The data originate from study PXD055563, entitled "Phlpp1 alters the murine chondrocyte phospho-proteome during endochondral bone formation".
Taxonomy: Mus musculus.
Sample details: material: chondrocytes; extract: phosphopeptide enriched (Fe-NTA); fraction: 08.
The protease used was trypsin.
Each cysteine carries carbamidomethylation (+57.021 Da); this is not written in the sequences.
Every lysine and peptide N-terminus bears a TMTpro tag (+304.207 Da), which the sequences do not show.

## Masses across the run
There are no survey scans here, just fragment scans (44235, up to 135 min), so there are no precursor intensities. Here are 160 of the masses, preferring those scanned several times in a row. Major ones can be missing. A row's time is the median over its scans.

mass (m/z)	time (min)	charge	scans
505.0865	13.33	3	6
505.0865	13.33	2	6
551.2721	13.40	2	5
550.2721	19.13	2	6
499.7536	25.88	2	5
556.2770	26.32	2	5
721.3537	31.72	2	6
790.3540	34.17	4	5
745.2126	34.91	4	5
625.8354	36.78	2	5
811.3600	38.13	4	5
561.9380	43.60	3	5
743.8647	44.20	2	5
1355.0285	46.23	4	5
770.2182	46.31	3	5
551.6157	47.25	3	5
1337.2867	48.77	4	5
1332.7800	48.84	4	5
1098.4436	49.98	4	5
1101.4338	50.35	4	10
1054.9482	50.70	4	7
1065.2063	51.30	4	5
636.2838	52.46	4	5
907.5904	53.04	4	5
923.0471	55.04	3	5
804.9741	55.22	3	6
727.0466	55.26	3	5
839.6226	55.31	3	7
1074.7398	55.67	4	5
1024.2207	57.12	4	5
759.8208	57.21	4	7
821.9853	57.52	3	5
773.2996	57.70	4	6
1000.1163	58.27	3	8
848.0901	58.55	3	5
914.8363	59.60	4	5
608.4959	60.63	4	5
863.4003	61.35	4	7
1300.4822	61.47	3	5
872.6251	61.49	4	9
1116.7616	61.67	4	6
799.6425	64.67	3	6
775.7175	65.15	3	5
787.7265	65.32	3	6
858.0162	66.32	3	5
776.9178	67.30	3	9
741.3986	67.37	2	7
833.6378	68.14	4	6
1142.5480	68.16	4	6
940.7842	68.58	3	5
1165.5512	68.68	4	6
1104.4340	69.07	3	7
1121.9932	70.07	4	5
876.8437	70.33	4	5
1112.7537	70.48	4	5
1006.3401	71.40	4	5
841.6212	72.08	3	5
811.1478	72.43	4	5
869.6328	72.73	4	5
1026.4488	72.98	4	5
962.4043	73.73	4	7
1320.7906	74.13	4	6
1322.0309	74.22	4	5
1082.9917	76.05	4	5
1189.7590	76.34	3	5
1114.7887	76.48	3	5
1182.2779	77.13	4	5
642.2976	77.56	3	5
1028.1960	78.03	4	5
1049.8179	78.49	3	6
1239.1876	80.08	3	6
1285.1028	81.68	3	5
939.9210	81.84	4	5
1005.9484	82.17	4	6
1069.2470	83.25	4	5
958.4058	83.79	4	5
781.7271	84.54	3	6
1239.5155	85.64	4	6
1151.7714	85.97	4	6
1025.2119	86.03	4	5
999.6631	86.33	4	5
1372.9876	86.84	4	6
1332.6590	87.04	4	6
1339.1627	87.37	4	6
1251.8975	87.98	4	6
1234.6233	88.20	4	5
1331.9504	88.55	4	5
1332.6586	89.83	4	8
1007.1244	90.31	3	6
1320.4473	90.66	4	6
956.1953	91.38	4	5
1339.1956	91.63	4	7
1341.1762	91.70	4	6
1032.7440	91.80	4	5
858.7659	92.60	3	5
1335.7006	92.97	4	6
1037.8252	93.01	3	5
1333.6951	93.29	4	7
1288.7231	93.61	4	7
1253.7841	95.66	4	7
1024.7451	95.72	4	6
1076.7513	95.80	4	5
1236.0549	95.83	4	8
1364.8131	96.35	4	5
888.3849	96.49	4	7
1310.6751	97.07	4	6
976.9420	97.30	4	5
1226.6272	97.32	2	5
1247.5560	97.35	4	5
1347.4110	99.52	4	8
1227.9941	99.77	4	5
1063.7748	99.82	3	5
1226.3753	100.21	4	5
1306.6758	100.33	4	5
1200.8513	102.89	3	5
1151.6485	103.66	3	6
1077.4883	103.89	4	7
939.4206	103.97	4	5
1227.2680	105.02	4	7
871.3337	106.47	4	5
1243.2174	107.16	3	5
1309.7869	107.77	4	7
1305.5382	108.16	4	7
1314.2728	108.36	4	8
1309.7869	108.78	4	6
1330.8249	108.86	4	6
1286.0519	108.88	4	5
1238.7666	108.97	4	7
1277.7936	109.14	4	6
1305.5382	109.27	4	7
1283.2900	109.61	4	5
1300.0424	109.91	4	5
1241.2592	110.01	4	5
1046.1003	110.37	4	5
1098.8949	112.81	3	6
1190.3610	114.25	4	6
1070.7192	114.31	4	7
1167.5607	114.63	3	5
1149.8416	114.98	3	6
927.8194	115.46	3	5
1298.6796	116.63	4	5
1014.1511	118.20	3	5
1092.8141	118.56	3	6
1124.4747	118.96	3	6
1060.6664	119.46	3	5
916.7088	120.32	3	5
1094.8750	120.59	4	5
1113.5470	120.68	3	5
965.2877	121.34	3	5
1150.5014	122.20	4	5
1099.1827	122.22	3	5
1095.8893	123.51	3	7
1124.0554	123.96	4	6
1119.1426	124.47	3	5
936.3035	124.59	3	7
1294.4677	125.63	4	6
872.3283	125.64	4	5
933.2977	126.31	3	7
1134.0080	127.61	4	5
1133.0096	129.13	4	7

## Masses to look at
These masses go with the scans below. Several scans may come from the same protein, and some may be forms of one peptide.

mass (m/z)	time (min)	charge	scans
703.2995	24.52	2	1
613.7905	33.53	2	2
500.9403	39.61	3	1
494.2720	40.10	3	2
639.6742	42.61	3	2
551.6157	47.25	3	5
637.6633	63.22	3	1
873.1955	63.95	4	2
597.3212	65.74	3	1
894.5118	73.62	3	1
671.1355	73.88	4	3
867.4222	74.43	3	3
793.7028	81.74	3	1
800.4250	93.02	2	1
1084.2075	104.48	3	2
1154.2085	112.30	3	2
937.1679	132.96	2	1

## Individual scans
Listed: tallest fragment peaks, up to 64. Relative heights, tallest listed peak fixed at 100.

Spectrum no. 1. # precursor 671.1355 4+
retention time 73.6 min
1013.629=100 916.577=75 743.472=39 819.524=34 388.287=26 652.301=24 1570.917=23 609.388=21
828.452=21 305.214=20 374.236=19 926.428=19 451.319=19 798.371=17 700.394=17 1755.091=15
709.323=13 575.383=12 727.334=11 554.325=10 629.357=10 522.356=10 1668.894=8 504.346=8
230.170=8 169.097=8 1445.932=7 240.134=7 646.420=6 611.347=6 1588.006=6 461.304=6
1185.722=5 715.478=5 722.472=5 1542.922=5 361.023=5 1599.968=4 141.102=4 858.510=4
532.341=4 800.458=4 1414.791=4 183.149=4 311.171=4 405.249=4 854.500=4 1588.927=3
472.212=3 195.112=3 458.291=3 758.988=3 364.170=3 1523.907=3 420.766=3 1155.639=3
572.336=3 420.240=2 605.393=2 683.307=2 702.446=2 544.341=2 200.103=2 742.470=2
Best match: S[+79.9663]PTGAQPAAAKPPPLSAK
Confidence: very strong, 99%
Source protein: Interferon regulatory factor 2-binding protein 2 (Irf2bp2, E9Q1P8)
Peaks accounted for: 451.319 = y1, 522.356 = y2, 609.388 = y3, 722.472 = y4, 819.524 = y5, 916.577 = y6, 1013.629 = y7, 1445.932 = y8, 758.988 = y9++, 1588.006 = y10, 472.212 = b1, 727.334 = b4, 798.371 = b5, 926.428 = b6, 1668.894 = b11, 504.346 = y2-H2O, 572.336 = b3-H3PO4, 652.301 = b3-H2O, 629.357 = b4-H3PO4, 709.323 = b4-H2O, 700.394 = b5-H3PO4, 828.452 = b6-H3PO4, 1570.917 = b11-H3PO4, 141.102 = PA-CO internal, 169.097 = PA internal, 195.112 = PP internal, 200.103 = AQ internal, 240.134 = PAA internal, 311.171 = PAAA internal, 405.249 = PPPL internal, 575.383 = AAK internal, 646.420 = AAAK internal, 743.472 = PAAAK internal, 305.214 = cleaved tag

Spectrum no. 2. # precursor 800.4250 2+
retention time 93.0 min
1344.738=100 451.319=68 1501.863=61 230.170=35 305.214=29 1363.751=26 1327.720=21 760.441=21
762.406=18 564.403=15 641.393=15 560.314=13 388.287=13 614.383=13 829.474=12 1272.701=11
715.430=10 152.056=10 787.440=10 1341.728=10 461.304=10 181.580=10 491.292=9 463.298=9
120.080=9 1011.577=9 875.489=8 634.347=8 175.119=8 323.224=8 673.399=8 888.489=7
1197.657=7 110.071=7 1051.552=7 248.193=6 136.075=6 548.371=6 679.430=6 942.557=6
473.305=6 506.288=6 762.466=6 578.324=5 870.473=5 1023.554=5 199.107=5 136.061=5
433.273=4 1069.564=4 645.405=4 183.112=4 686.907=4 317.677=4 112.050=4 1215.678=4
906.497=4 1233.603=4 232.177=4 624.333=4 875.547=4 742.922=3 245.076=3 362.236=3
Best match: WS[+79.9663]LNTYK
Confidence: very strong, 99%
Source protein: Arfaptin-1 (Arfip1, G5E8V9)
Peaks accounted for: 451.319 = y1, 614.383 = y2, 715.430 = y3, 829.474 = y4, 942.557 = y5, 491.292 = b1, 1011.577 = y6-H3PO4, 506.288 = y6-H3PO4++, 560.314 = b2-H3PO4, 673.399 = b3-H3PO4, 787.440 = b4-H3PO4, 888.489 = b5-H3PO4, 1051.552 = b6-H3PO4, 463.298 = a1, 136.075 = Imm-Y, 305.214 = cleaved tag

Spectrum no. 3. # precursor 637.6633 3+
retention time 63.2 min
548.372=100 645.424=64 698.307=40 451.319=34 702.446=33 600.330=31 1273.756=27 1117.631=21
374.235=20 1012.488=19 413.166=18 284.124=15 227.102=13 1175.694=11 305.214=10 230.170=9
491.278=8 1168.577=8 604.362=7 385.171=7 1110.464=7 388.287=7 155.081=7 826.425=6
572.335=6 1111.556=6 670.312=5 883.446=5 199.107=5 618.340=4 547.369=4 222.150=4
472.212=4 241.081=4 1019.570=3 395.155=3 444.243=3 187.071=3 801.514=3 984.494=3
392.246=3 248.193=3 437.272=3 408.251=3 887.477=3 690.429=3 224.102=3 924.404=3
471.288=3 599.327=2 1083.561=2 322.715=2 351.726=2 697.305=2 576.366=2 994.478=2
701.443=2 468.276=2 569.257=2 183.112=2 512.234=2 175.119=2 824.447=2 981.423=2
Best match: S[+79.9663]PEPEGEVGPPK
Confidence: very strong, 99%
Source protein: Interferon regulatory factor 2-binding protein 2 (Irf2bp2, E9Q1P8)
Peaks accounted for: 451.319 = y1, 548.372 = y2, 645.424 = y3, 702.446 = y4, 351.726 = y4++, 801.514 = y5, 472.212 = b1, 698.307 = b3, 924.404 = b5, 981.423 = b6, 1110.464 = b7, 471.288 = b2-H3PO4, 600.330 = b3-H3PO4, 826.425 = b5-H3PO4, 883.446 = b6-H3PO4, 1012.488 = b7-H3PO4, 1111.556 = b8-H3PO4, 1168.577 = b9-H3PO4, 670.312 = a3, 155.081 = GP internal, 187.071 = EG internal, 199.107 = PE-CO internal, 227.102 = PE internal, 284.124 = PEG internal, 413.166 = EPEG internal, 512.234 = PEGEV internal, 569.257 = PEGEVG internal, 305.214 = cleaved tag

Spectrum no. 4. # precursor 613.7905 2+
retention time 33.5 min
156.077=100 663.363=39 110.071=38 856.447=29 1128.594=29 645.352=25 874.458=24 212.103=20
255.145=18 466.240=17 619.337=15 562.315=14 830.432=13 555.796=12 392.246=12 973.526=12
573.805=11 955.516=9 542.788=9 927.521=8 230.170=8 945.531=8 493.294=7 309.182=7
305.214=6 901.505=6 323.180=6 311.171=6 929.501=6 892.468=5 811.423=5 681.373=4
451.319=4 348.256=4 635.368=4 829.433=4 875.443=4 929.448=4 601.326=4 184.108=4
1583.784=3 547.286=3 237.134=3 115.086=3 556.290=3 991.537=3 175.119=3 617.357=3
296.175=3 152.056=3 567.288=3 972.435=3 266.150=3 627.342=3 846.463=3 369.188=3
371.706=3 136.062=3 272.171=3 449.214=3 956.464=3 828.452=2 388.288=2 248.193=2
Best match: STS[+79.9663]TPNVH
Confidence: strong, 95%
Source protein: Serine/threonine-protein kinase A-Raf (Araf, P04627) (or a close relative)
Peaks accounted for: 156.077 = y1, 255.145 = y2, 369.188 = y3, 466.240 = y4, 567.288 = y5, 392.246 = b1, 493.294 = b2, 972.435 = b6, 237.134 = y2-H2O, 449.214 = y4-NH3, 562.315 = b3-H3PO4, 663.363 = b4-H3PO4, 874.458 = b6-H3PO4, 973.526 = b7-H3PO4, 184.108 = PN-CO internal, 212.103 = PN internal, 311.171 = PNV internal, 110.071 = Imm-H, 305.214 = cleaved tag

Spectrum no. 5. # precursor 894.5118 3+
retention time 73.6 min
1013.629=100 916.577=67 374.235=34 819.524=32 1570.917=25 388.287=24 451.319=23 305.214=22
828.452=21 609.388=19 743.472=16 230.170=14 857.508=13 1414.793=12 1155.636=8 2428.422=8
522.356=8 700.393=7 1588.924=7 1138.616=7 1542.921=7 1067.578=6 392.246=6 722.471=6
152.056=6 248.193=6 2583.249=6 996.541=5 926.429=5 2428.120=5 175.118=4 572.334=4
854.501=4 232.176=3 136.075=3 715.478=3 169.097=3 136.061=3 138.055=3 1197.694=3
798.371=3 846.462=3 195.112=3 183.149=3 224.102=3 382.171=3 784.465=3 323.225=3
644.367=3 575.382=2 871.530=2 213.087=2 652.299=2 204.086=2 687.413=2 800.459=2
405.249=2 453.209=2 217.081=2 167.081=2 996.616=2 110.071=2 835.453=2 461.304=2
The same neutral mass as scan 1, at another charge and at about the same time. Recurring here: that scan's b6, y1, y2, y3, y4, y5, y6 and y7.
Best match: S[+79.9663]PTGAQPAAAKPPPLSAK
Confidence: moderate, 80%
Also possible: SPT[+79.9663]GAQPAAAKPPPLSAK (very weak, 20%)
Source protein: Interferon regulatory factor 2-binding protein 2 (Irf2bp2, E9Q1P8)
Fragments explained for the leading candidate: 451.319 = y1, 522.356 = y2, 609.388 = y3, 722.471 = y4, 819.524 = y5, 916.577 = y6, 1013.629 = y7, 798.371 = b5, 926.429 = b6, 572.334 = b3-H3PO4, 652.299 = b3-H2O, 700.393 = b5-H3PO4, 828.452 = b6-H3PO4, 996.541 = b8-H3PO4, 1067.578 = b9-H3PO4, 1138.616 = b10-H3PO4, 1570.917 = b11-H3PO4, 169.097 = PA internal, 195.112 = PP internal, 405.249 = PPPL internal, 575.382 = AAK internal, 743.472 = PAAAK internal, 305.214 = cleaved tag

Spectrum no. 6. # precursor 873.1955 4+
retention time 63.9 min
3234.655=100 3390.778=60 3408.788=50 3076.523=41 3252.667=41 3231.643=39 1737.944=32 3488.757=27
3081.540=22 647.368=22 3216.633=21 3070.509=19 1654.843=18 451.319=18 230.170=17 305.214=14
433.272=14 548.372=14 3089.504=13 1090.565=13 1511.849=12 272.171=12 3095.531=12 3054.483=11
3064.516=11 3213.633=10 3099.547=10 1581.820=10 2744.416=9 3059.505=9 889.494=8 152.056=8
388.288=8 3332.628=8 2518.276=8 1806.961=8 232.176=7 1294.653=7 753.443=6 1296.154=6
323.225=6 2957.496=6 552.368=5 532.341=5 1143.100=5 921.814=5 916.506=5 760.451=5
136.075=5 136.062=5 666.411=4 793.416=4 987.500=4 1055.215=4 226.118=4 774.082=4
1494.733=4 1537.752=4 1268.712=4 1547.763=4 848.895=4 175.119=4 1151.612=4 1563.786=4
Best match: QVDLESNPQNRS[+79.9663]PESRPGVVYSNTK
Confidence: very strong, 98%
Source protein: Probable helicase with zinc finger domain (Helz, Q6DFV5)
Peaks accounted for: 451.319 = y1, 552.368 = y2, 666.411 = y3, 753.443 = y4, 916.506 = y5, 1268.712 = y9, 1511.849 = y11, 1737.944 = y13, 433.272 = b1, 532.341 = b2, 647.368 = b3, 760.451 = b4, 889.494 = b5, 1090.565 = b7, 793.416 = b11++, 1806.961 = y14-H3PO4, 1151.612 = y18-H3PO4++, 1654.843 = b12-H3PO4, 136.075 = Imm-Y, 305.214 = cleaved tag

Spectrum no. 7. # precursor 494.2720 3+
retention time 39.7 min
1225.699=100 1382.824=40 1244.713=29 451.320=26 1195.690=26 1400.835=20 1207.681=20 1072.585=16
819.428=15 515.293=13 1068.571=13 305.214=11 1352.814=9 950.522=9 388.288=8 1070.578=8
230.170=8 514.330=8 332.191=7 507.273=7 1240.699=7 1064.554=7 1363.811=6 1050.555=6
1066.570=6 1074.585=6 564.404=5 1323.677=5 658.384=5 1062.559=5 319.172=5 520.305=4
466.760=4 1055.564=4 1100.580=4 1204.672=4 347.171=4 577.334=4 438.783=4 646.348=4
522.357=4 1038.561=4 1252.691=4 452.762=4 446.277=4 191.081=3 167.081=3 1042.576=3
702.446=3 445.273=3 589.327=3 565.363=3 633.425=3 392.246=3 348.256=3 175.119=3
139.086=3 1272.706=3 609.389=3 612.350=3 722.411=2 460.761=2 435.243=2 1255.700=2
Best match: SDRSS[+79.9663]LK
Confidence: weak, 55%
Also possible: SDRS[+79.9663]SLK (very weak, 35%)
Source protein: IQ motif and SEC7 domain-containing protein 1 (Iqsec1, Q8R0S2) (or a close relative)
Fragments explained for the leading candidate: 451.320 = y1, 564.404 = y2, 392.246 = b1, 507.273 = b2, 332.191 = b3++, 633.425 = y3-H3PO4, 438.783 = y5-H3PO4++, 646.348 = b3-NH3, 819.428 = b5-H3PO4, 466.760 = b6-H3PO4++, 305.214 = cleaved tag

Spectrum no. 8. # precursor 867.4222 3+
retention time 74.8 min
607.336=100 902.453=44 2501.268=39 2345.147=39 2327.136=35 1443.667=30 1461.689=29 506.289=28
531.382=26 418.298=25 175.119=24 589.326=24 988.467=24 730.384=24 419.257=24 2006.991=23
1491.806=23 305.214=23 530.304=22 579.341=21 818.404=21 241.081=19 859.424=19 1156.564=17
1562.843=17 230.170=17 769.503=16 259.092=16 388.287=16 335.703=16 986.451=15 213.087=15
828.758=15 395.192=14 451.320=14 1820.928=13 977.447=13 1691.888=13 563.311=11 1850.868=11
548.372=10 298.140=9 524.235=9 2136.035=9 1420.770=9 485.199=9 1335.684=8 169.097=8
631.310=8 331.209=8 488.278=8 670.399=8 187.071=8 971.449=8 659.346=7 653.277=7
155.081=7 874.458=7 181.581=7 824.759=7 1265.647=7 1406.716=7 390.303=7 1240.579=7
Best match: LLPAAS[+79.9663]SDAESGTGSSDREPIR
Confidence: weak, 55%
Also possible: LLPAASS[+79.9663]DAESGTGSSDREPIR (very weak, 25%); none of these (very weak, 20%)
Source protein: Microtubule cross-linking factor 1 (Mtcl1, Q3UHU5), if the peptide is right
Fragments explained for the leading candidate: 175.119 = y1, 670.399 = y5, 335.703 = y5++, 631.310 = y12++, 1461.689 = y14, 418.298 = b1, 531.382 = b2, 1156.564 = y11-H2O, 986.451 = y20-H3PO4++, 390.303 = a1, 305.214 = cleaved tag

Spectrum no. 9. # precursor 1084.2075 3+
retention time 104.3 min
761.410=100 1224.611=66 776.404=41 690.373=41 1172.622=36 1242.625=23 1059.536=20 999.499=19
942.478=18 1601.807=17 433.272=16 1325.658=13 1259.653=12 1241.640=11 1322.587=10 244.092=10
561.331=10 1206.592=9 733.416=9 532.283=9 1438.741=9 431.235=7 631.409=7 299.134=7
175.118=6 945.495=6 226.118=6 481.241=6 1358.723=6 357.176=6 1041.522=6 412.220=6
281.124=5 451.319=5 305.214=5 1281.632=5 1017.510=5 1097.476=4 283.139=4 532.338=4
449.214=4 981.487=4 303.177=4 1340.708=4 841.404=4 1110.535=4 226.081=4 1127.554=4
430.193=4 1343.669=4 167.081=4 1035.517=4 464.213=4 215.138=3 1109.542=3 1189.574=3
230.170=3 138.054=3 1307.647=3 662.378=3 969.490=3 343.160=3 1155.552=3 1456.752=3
Best match: QQEAPSNLSVNELLTPQGPS[+79.9663]PFTQQR
Confidence: very strong, 99%
Source protein: Serine/threonine-protein kinase A-Raf (Araf, P04627)
Peaks accounted for: 175.118 = y1, 303.177 = y2, 431.235 = y3, 532.283 = y4, 776.404 = y6, 1097.476 = y9, 1322.587 = y11, 433.272 = b1, 561.331 = b2, 690.373 = b3, 761.410 = b4, 945.495 = b6, 1059.536 = b7, 1172.622 = b8, 1259.653 = b9, 1358.723 = b10, 1601.807 = b12, 942.478 = y8-H3PO4, 999.499 = y9-H3PO4, 1127.554 = y10-H3PO4, 1224.611 = y11-H3PO4, 1325.658 = y12-H3PO4, 1438.741 = y13-H3PO4, 1041.522 = b7-H2O, 1241.640 = b9-H2O, 1242.625 = b9-NH3, 1340.708 = b10-H2O, 662.378 = a3, 733.416 = a4, 215.138 = LT internal, 226.081 = NE-H2O internal, 226.118 = PQ internal, 244.092 = NE internal, 281.124 = PSN-H2O internal, 283.139 = PQG internal, 299.134 = PSN internal, 343.160 = VNE internal, 357.176 = NEL internal, 412.220 = PSNL internal, 430.193 = SVNE internal, 305.214 = cleaved tag

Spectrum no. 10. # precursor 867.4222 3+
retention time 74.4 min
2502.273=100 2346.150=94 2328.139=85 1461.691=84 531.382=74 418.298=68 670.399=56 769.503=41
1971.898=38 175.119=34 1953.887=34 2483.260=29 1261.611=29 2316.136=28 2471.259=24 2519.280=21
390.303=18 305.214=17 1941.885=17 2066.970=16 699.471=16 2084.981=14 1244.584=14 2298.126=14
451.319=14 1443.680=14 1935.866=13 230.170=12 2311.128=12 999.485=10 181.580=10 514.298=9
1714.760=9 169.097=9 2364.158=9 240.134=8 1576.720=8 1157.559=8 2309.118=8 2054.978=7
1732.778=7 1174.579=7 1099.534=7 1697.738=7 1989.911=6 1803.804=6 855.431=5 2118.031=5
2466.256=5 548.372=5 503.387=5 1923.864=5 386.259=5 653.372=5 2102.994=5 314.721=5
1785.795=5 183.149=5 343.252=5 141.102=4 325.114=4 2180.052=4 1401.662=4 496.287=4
Best match: LLPAAS[+79.9663]SDAESGTGSSDREPIR
Confidence: moderate, 65%
Also possible: LLPAASS[+79.9663]DAESGTGSSDREPIR (very weak, 30%)
Source protein: Microtubule cross-linking factor 1 (Mtcl1, Q3UHU5)
Fragments explained for the leading candidate: 175.119 = y1, 514.298 = y4, 670.399 = y5, 1174.579 = y11, 1261.611 = y12, 1461.691 = y14, 1576.720 = y15, 418.298 = b1, 531.382 = b2, 699.471 = b4, 496.287 = y4-H2O, 653.372 = y5-NH3, 855.431 = y7-NH3, 999.485 = y9-NH3, 1157.559 = y11-NH3, 1244.584 = y12-NH3, 1443.680 = y14-H2O, 1732.778 = y17-H3PO4, 1803.804 = y18-H3PO4, 1971.898 = y20-H3PO4, 2084.981 = y21-H3PO4, 2118.031 = b19-H3PO4, 390.303 = a1, 503.387 = a2, 141.102 = PA-CO internal, 169.097 = PA internal, 240.134 = PAA internal, 305.214 = cleaved tag

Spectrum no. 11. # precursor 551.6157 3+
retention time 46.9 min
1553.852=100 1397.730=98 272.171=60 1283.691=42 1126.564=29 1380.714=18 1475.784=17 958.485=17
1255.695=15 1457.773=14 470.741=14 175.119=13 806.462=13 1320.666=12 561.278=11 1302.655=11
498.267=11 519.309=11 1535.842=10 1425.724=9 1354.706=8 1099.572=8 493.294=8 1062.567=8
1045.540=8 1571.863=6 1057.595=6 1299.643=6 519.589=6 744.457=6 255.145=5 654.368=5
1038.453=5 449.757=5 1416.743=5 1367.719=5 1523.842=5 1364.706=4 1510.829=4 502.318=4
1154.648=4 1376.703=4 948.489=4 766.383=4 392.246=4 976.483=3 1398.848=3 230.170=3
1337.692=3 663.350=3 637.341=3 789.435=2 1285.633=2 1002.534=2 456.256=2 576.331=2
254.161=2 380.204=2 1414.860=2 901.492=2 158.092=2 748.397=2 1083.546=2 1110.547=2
Best match: STPS[+79.9663]LERPEPR
Confidence: strong, 95%
Source protein: IQ motif and SEC7 domain-containing protein 1 (Iqsec1, Q8R0S2)
Peaks accounted for: 175.119 = y1, 272.171 = y2, 498.267 = y4, 654.368 = y5, 392.246 = b1, 493.294 = b2, 158.092 = y1-NH3, 254.161 = y2-H2O, 255.145 = y2-NH3, 637.341 = y5-NH3, 766.383 = y6-NH3, 1062.567 = y9-H3PO4, 901.492 = b6-H3PO4, 1057.595 = b7-H3PO4, 1154.648 = b8-H3PO4, 1283.691 = b9-H3PO4

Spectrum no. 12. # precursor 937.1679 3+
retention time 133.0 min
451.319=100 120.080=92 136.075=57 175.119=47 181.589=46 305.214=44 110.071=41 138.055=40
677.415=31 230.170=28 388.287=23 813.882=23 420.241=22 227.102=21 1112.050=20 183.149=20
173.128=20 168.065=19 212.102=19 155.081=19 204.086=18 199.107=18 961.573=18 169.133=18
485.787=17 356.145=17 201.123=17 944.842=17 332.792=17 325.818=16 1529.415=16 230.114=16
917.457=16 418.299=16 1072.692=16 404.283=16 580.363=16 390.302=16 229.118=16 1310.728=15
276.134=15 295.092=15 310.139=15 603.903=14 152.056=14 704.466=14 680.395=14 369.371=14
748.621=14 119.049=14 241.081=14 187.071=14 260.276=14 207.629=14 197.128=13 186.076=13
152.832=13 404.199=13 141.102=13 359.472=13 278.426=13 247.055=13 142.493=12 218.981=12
Best match: none found

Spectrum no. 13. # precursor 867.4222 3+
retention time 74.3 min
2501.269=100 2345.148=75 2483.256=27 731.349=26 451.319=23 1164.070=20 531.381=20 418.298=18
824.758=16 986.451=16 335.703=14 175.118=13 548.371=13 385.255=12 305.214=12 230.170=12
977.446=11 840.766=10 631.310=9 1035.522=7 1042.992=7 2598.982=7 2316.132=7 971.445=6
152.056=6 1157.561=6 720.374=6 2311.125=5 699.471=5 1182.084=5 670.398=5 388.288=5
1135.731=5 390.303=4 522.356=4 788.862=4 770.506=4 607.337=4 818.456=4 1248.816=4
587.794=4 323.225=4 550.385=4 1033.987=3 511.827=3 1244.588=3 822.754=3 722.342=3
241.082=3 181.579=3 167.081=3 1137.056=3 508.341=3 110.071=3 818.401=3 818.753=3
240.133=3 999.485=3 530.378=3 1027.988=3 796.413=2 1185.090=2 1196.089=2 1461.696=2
Best match: LLPAASS[+79.9663]DAESGTGSSDREPIR
Confidence: weak, 55%
Also possible: LLPAAS[+79.9663]SDAESGTGSSDREPIR (weak, 45%)
Source protein: Microtubule cross-linking factor 1 (Mtcl1, Q3UHU5)
Fragments explained for the leading candidate: 175.118 = y1, 385.255 = y3, 670.398 = y5, 335.703 = y5++, 587.794 = y11++, 631.310 = y12++, 1461.696 = y14, 731.349 = y14++, 788.862 = y15++, 418.298 = b1, 531.381 = b2, 699.471 = b4, 770.506 = b5, 999.485 = y9-NH3, 1157.561 = y11-NH3, 1244.588 = y12-NH3, 722.342 = y14-H2O++, 986.451 = y20-H3PO4++, 1042.992 = y21-H3PO4++, 390.303 = a1, 240.133 = PAA internal, 305.214 = cleaved tag

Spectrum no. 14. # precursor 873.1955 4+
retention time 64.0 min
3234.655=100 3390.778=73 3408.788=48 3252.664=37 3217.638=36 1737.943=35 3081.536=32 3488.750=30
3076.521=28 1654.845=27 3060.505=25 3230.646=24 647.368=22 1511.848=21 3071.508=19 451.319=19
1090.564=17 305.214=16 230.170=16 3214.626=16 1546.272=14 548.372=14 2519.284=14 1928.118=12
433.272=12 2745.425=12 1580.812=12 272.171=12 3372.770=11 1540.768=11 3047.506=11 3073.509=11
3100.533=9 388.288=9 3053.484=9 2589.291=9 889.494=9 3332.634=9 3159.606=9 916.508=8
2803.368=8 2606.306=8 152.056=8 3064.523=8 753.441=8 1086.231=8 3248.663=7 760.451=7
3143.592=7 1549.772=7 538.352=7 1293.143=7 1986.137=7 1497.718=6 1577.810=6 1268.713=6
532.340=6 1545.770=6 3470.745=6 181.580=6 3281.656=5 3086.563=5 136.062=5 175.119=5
The same precursor as scan 6 and at about the same time. The peaks in common include that scan's b5, b7, y1, y4, y5, y9, y11 and y13.
Best match: QVDLESNPQNRS[+79.9663]PESRPGVVYSNTK
Confidence: very strong, 98%
Source protein: Probable helicase with zinc finger domain (Helz, Q6DFV5)
Peaks accounted for: 451.319 = y1, 753.441 = y4, 916.508 = y5, 1268.713 = y9, 1511.848 = y11, 1737.943 = y13, 433.272 = b1, 532.340 = b2, 647.368 = b3, 760.451 = b4, 889.494 = b5, 1090.564 = b7, 2745.425 = y22-H3PO4, 1654.845 = b12-H3PO4, 305.214 = cleaved tag

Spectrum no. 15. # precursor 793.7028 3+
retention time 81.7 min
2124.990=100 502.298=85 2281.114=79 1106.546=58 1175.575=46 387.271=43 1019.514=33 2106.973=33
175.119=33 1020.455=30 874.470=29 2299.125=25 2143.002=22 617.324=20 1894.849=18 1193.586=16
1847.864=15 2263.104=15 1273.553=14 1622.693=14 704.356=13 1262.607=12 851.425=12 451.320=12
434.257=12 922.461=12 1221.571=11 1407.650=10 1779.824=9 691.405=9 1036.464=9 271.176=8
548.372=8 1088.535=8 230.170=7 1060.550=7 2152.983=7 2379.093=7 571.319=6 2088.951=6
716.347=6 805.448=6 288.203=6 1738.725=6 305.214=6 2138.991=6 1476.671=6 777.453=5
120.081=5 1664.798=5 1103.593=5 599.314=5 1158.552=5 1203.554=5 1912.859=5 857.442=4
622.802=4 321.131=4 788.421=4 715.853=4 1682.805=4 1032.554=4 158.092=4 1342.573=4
Best match: ETRNSWDS[+79.9663]PAFSN[+0.9840]DVIR
Confidence: strong, 90%
Source protein: IQ motif and SEC7 domain-containing protein 1 (Iqsec1, Q8R0S2)
Peaks accounted for: 175.119 = y1, 288.203 = y2, 387.271 = y3, 502.298 = y4, 617.324 = y5, 704.356 = y6, 851.425 = y7, 922.461 = y8, 1019.514 = y9, 434.257 = b1, 691.405 = b3, 805.448 = b4, 1193.586 = b7, 158.092 = y1-NH3, 271.176 = y2-NH3, 599.314 = y5-H2O, 1088.535 = y10-H3PO4, 1203.554 = y11-H3PO4, 1476.671 = y13-H3PO4, 1847.864 = y16-H3PO4, 788.421 = b4-NH3, 874.470 = b5-H2O, 1060.550 = b6-H2O, 1175.575 = b7-H2O, 1262.607 = b8-H3PO4, 1342.573 = b8-H2O, 715.853 = b10-H3PO4++, 1664.798 = b12-H3PO4, 1779.824 = b13-H3PO4, 1894.849 = b14-H3PO4, 777.453 = a4, 2379.093 = p, 120.081 = Imm-F, 305.214 = cleaved tag

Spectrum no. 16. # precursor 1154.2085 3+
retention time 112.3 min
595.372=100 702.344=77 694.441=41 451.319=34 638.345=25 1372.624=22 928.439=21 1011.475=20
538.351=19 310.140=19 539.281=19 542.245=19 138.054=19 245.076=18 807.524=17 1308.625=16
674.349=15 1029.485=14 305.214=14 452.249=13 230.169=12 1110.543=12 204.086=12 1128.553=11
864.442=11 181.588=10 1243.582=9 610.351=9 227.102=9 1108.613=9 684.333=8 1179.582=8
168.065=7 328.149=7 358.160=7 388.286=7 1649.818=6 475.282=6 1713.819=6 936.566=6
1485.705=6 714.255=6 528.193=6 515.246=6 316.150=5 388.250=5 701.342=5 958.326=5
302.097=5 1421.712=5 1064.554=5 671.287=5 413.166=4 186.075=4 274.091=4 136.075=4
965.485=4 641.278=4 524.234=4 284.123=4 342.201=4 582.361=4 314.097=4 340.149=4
Best match: M[+15.9949]SYPETVDEILDVS[+79.9663]EDEGDELVGSK
Confidence: very strong, 99%
Source protein: Ankyrin-1 (Ank1, Q02357)
Peaks accounted for: 451.319 = y1, 538.351 = y2, 595.372 = y3, 694.441 = y4, 807.524 = y5, 936.566 = y6, 1108.613 = y8, 452.249 = b1, 539.281 = b2, 702.344 = b3, 928.439 = b5, 1029.485 = b6, 1128.553 = b7, 1243.582 = b8, 1372.624 = b9, 1485.705 = b10, 1713.819 = b12, 1649.818 = y13-H3PO4, 475.282 = b2-CH4SO, 638.345 = b3-CH4SO, 684.333 = b3-H2O, 864.442 = b5-CH4SO, 965.485 = b6-CH4SO, 1011.475 = b6-H2O, 1064.554 = b7-CH4SO, 1110.543 = b7-H2O, 1179.582 = b8-CH4SO, 1308.625 = b9-CH4SO, 1421.712 = b10-CH4SO, 674.349 = a3, 227.102 = PE internal, 245.076 = DE internal, 302.097 = DEG internal, 310.140 = PET-H2O internal, 316.150 = TVD internal, 328.149 = PET internal, 340.149 = DEI-H2O internal, 342.201 = ILD internal, 358.160 = DEI internal, 542.245 = PETVD internal, 671.287 = PETVDE internal, 136.075 = Imm-Y, 305.214 = cleaved tag

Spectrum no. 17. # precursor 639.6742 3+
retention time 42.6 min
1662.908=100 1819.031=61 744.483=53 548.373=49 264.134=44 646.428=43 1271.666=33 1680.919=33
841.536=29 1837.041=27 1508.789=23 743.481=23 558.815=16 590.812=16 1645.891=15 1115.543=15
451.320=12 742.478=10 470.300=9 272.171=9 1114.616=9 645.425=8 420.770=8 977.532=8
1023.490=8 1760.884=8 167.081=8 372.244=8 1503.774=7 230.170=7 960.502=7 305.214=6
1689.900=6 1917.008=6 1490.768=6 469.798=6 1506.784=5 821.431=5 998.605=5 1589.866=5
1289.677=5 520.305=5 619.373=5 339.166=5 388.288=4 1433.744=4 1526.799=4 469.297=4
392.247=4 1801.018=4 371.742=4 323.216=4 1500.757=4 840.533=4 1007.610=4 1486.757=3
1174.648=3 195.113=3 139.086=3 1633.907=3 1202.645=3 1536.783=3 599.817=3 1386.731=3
Best match: SGAVSDRPGAS[+79.9663]PK
Confidence: very strong, 99%
Source protein: Nuclear pore complex protein Nup160 (Nup160, Q9Z0W3)
Peaks accounted for: 451.320 = y1, 548.373 = y2, 392.247 = b1, 520.305 = b3, 619.373 = b4, 821.431 = b6, 977.532 = b7, 1202.645 = b10, 998.605 = y7-H3PO4, 960.502 = b7-NH3, 1271.666 = b11-H3PO4, 1174.648 = a10, 1917.008 = p, 305.214 = cleaved tag

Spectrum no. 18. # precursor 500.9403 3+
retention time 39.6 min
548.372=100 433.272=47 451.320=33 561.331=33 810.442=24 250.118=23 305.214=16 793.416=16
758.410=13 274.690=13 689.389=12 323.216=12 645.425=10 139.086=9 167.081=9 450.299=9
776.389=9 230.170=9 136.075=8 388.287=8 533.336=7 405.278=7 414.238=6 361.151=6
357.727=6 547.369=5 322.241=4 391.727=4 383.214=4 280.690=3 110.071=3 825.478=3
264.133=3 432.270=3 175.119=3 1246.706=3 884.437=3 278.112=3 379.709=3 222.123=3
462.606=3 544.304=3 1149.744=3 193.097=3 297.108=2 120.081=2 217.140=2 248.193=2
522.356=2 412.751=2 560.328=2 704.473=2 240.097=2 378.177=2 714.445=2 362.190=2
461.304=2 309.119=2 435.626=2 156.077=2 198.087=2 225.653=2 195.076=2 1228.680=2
Best match: QQQS[+79.9663]PPK
Confidence: very strong, 99%
Source protein: Probable helicase with zinc finger domain (Helz, Q6DFV5)
Peaks accounted for: 451.320 = y1, 548.372 = y2, 274.690 = y2++, 645.425 = y3, 323.216 = y3++, 433.272 = b1, 561.331 = b2, 689.389 = b3, 714.445 = y4-H3PO4, 357.727 = y4-H3PO4++, 544.304 = b2-NH3, 758.410 = b4-H3PO4, 405.278 = a1, 533.336 = a2, 305.214 = cleaved tag

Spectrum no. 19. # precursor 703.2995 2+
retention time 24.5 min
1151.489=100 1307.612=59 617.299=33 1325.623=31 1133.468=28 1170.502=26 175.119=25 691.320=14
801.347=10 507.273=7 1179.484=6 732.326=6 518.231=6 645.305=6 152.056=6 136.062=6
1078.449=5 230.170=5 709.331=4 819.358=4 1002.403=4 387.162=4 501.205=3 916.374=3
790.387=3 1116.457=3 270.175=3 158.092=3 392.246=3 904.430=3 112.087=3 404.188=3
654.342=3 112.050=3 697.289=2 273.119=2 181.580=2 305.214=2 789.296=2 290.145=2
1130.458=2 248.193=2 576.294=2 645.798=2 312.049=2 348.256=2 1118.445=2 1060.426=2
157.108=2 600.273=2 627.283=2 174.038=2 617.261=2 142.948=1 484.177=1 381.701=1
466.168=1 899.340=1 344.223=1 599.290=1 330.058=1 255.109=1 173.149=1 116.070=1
Best match: SDS[+79.9663]DVNNDR
Confidence: very strong, 99%
Source protein: Ubiquitin carboxyl-terminal hydrolase 47 (Usp47, Q8BY87)
Peaks accounted for: 175.119 = y1, 290.145 = y2, 404.188 = y3, 518.231 = y4, 617.299 = y5, 732.326 = y6, 392.246 = b1, 507.273 = b2, 789.296 = b4, 1002.403 = b6, 1116.457 = b7, 157.108 = y1-H2O, 158.092 = y1-NH3, 273.119 = y2-NH3, 387.162 = y3-NH3, 501.205 = y4-NH3, 599.290 = y5-H2O, 600.273 = y5-NH3, 801.347 = y7-H3PO4, 916.374 = y8-H3PO4, 576.294 = b3-H3PO4, 691.320 = b4-H3PO4, 790.387 = b5-H3PO4, 904.430 = b6-H3PO4, 112.087 = Imm-R-NH3, 305.214 = cleaved tag

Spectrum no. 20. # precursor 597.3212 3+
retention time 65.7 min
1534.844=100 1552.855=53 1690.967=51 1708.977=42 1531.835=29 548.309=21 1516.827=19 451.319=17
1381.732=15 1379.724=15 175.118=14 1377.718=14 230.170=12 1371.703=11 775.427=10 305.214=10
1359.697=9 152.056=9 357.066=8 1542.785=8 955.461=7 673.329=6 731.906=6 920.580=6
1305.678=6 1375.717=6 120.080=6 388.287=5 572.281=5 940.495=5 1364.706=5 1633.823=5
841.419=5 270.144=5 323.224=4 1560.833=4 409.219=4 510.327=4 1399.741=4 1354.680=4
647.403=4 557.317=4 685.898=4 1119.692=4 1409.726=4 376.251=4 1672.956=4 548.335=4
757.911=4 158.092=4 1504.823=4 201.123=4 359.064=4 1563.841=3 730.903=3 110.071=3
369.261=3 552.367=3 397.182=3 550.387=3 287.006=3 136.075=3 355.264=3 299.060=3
Best match: KNS[+79.9663]VTYSFR
Confidence: strong, 90%
Source protein: IQ motif and SEC7 domain-containing protein 1 (Iqsec1, Q8R0S2)
Peaks accounted for: 175.118 = y1, 409.219 = y3, 572.281 = y4, 673.329 = y5, 369.261 = b1++, 1381.732 = b6, 158.092 = y1-NH3, 841.419 = y7-H3PO4, 955.461 = y8-H3PO4, 920.580 = b3-H3PO4, 510.327 = b4-H3PO4++, 1364.706 = b6-NH3, 685.898 = b7-H3PO4++, 120.080 = Imm-F, 136.075 = Imm-Y, 305.214 = cleaved tag

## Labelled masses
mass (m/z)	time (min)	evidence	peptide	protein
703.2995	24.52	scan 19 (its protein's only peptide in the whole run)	SDS[+79.9663]DVNNDR	Usp47 (rests on one peptide)
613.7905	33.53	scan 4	STS[+79.9663]TPNVH	Araf (or a close relative)
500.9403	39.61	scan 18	QQQS[+79.9663]PPK	Helz
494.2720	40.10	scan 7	SDRSS[+79.9663]LK (site uncertain)	Iqsec1 (or a close relative)
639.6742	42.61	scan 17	SGAVSDRPGAS[+79.9663]PK	Nup160
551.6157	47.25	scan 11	STPS[+79.9663]LERPEPR	Iqsec1
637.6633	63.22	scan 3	S[+79.9663]PEPEGEVGPPK	Irf2bp2
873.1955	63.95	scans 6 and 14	QVDLESNPQNRS[+79.9663]PESRPGVVYSNTK	Helz
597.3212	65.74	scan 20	KNS[+79.9663]VTYSFR	Iqsec1
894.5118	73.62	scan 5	S[+79.9663]PTGAQPAAAKPPPLSAK (site uncertain)	Irf2bp2
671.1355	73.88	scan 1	S[+79.9663]PTGAQPAAAKPPPLSAK	Irf2bp2
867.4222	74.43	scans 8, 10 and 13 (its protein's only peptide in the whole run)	LLPAAS[+79.9663]SDAESGTGSSDREPIR (site uncertain)	Mtcl1 (rests on one peptide)
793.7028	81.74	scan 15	ETRNSWDS[+79.9663]PAFSN[+0.9840]DVIR	Iqsec1
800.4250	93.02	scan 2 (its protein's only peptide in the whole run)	WS[+79.9663]LNTYK	Arfip1 (rests on one peptide)
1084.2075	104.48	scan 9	QQEAPSNLSVNELLTPQGPS[+79.9663]PFTQQR	Araf
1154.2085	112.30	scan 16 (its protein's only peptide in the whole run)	M[+15.9949]SYPETVDEILDVS[+79.9663]EDEGDELVGSK	Ank1 (rests on one peptide)
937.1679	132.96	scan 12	no label	-

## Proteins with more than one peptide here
- Scans 1, 3 and 5: 2 peptides of Interferon regulatory factor 2-binding protein 2 (Irf2bp2, E9Q1P8). These scans cover residues 71-88 and 343-354 of its 570 residues.
- Scans 4 and 9: 2 peptides of Serine/threonine-protein kinase A-Raf (Araf, P04627). These scans cover residues 167-192 and 212-219 of its 604 residues. 1 of the peptides could also come from a close relative.
- Scans 6, 14 and 18: 2 peptides of Probable helicase with zinc finger domain (Helz, Q6DFV5). These scans cover residues 1123-1129 and 1306-1330 of its 1964 residues.
- Scans 7, 11, 15 and 20: 4 peptides of IQ motif and SEC7 domain-containing protein 1 (Iqsec1, Q8R0S2). These scans cover residues 359-369, 394-400, 506-522 and 793-801 of its 961 residues. 1 of the peptides could also come from a close relative.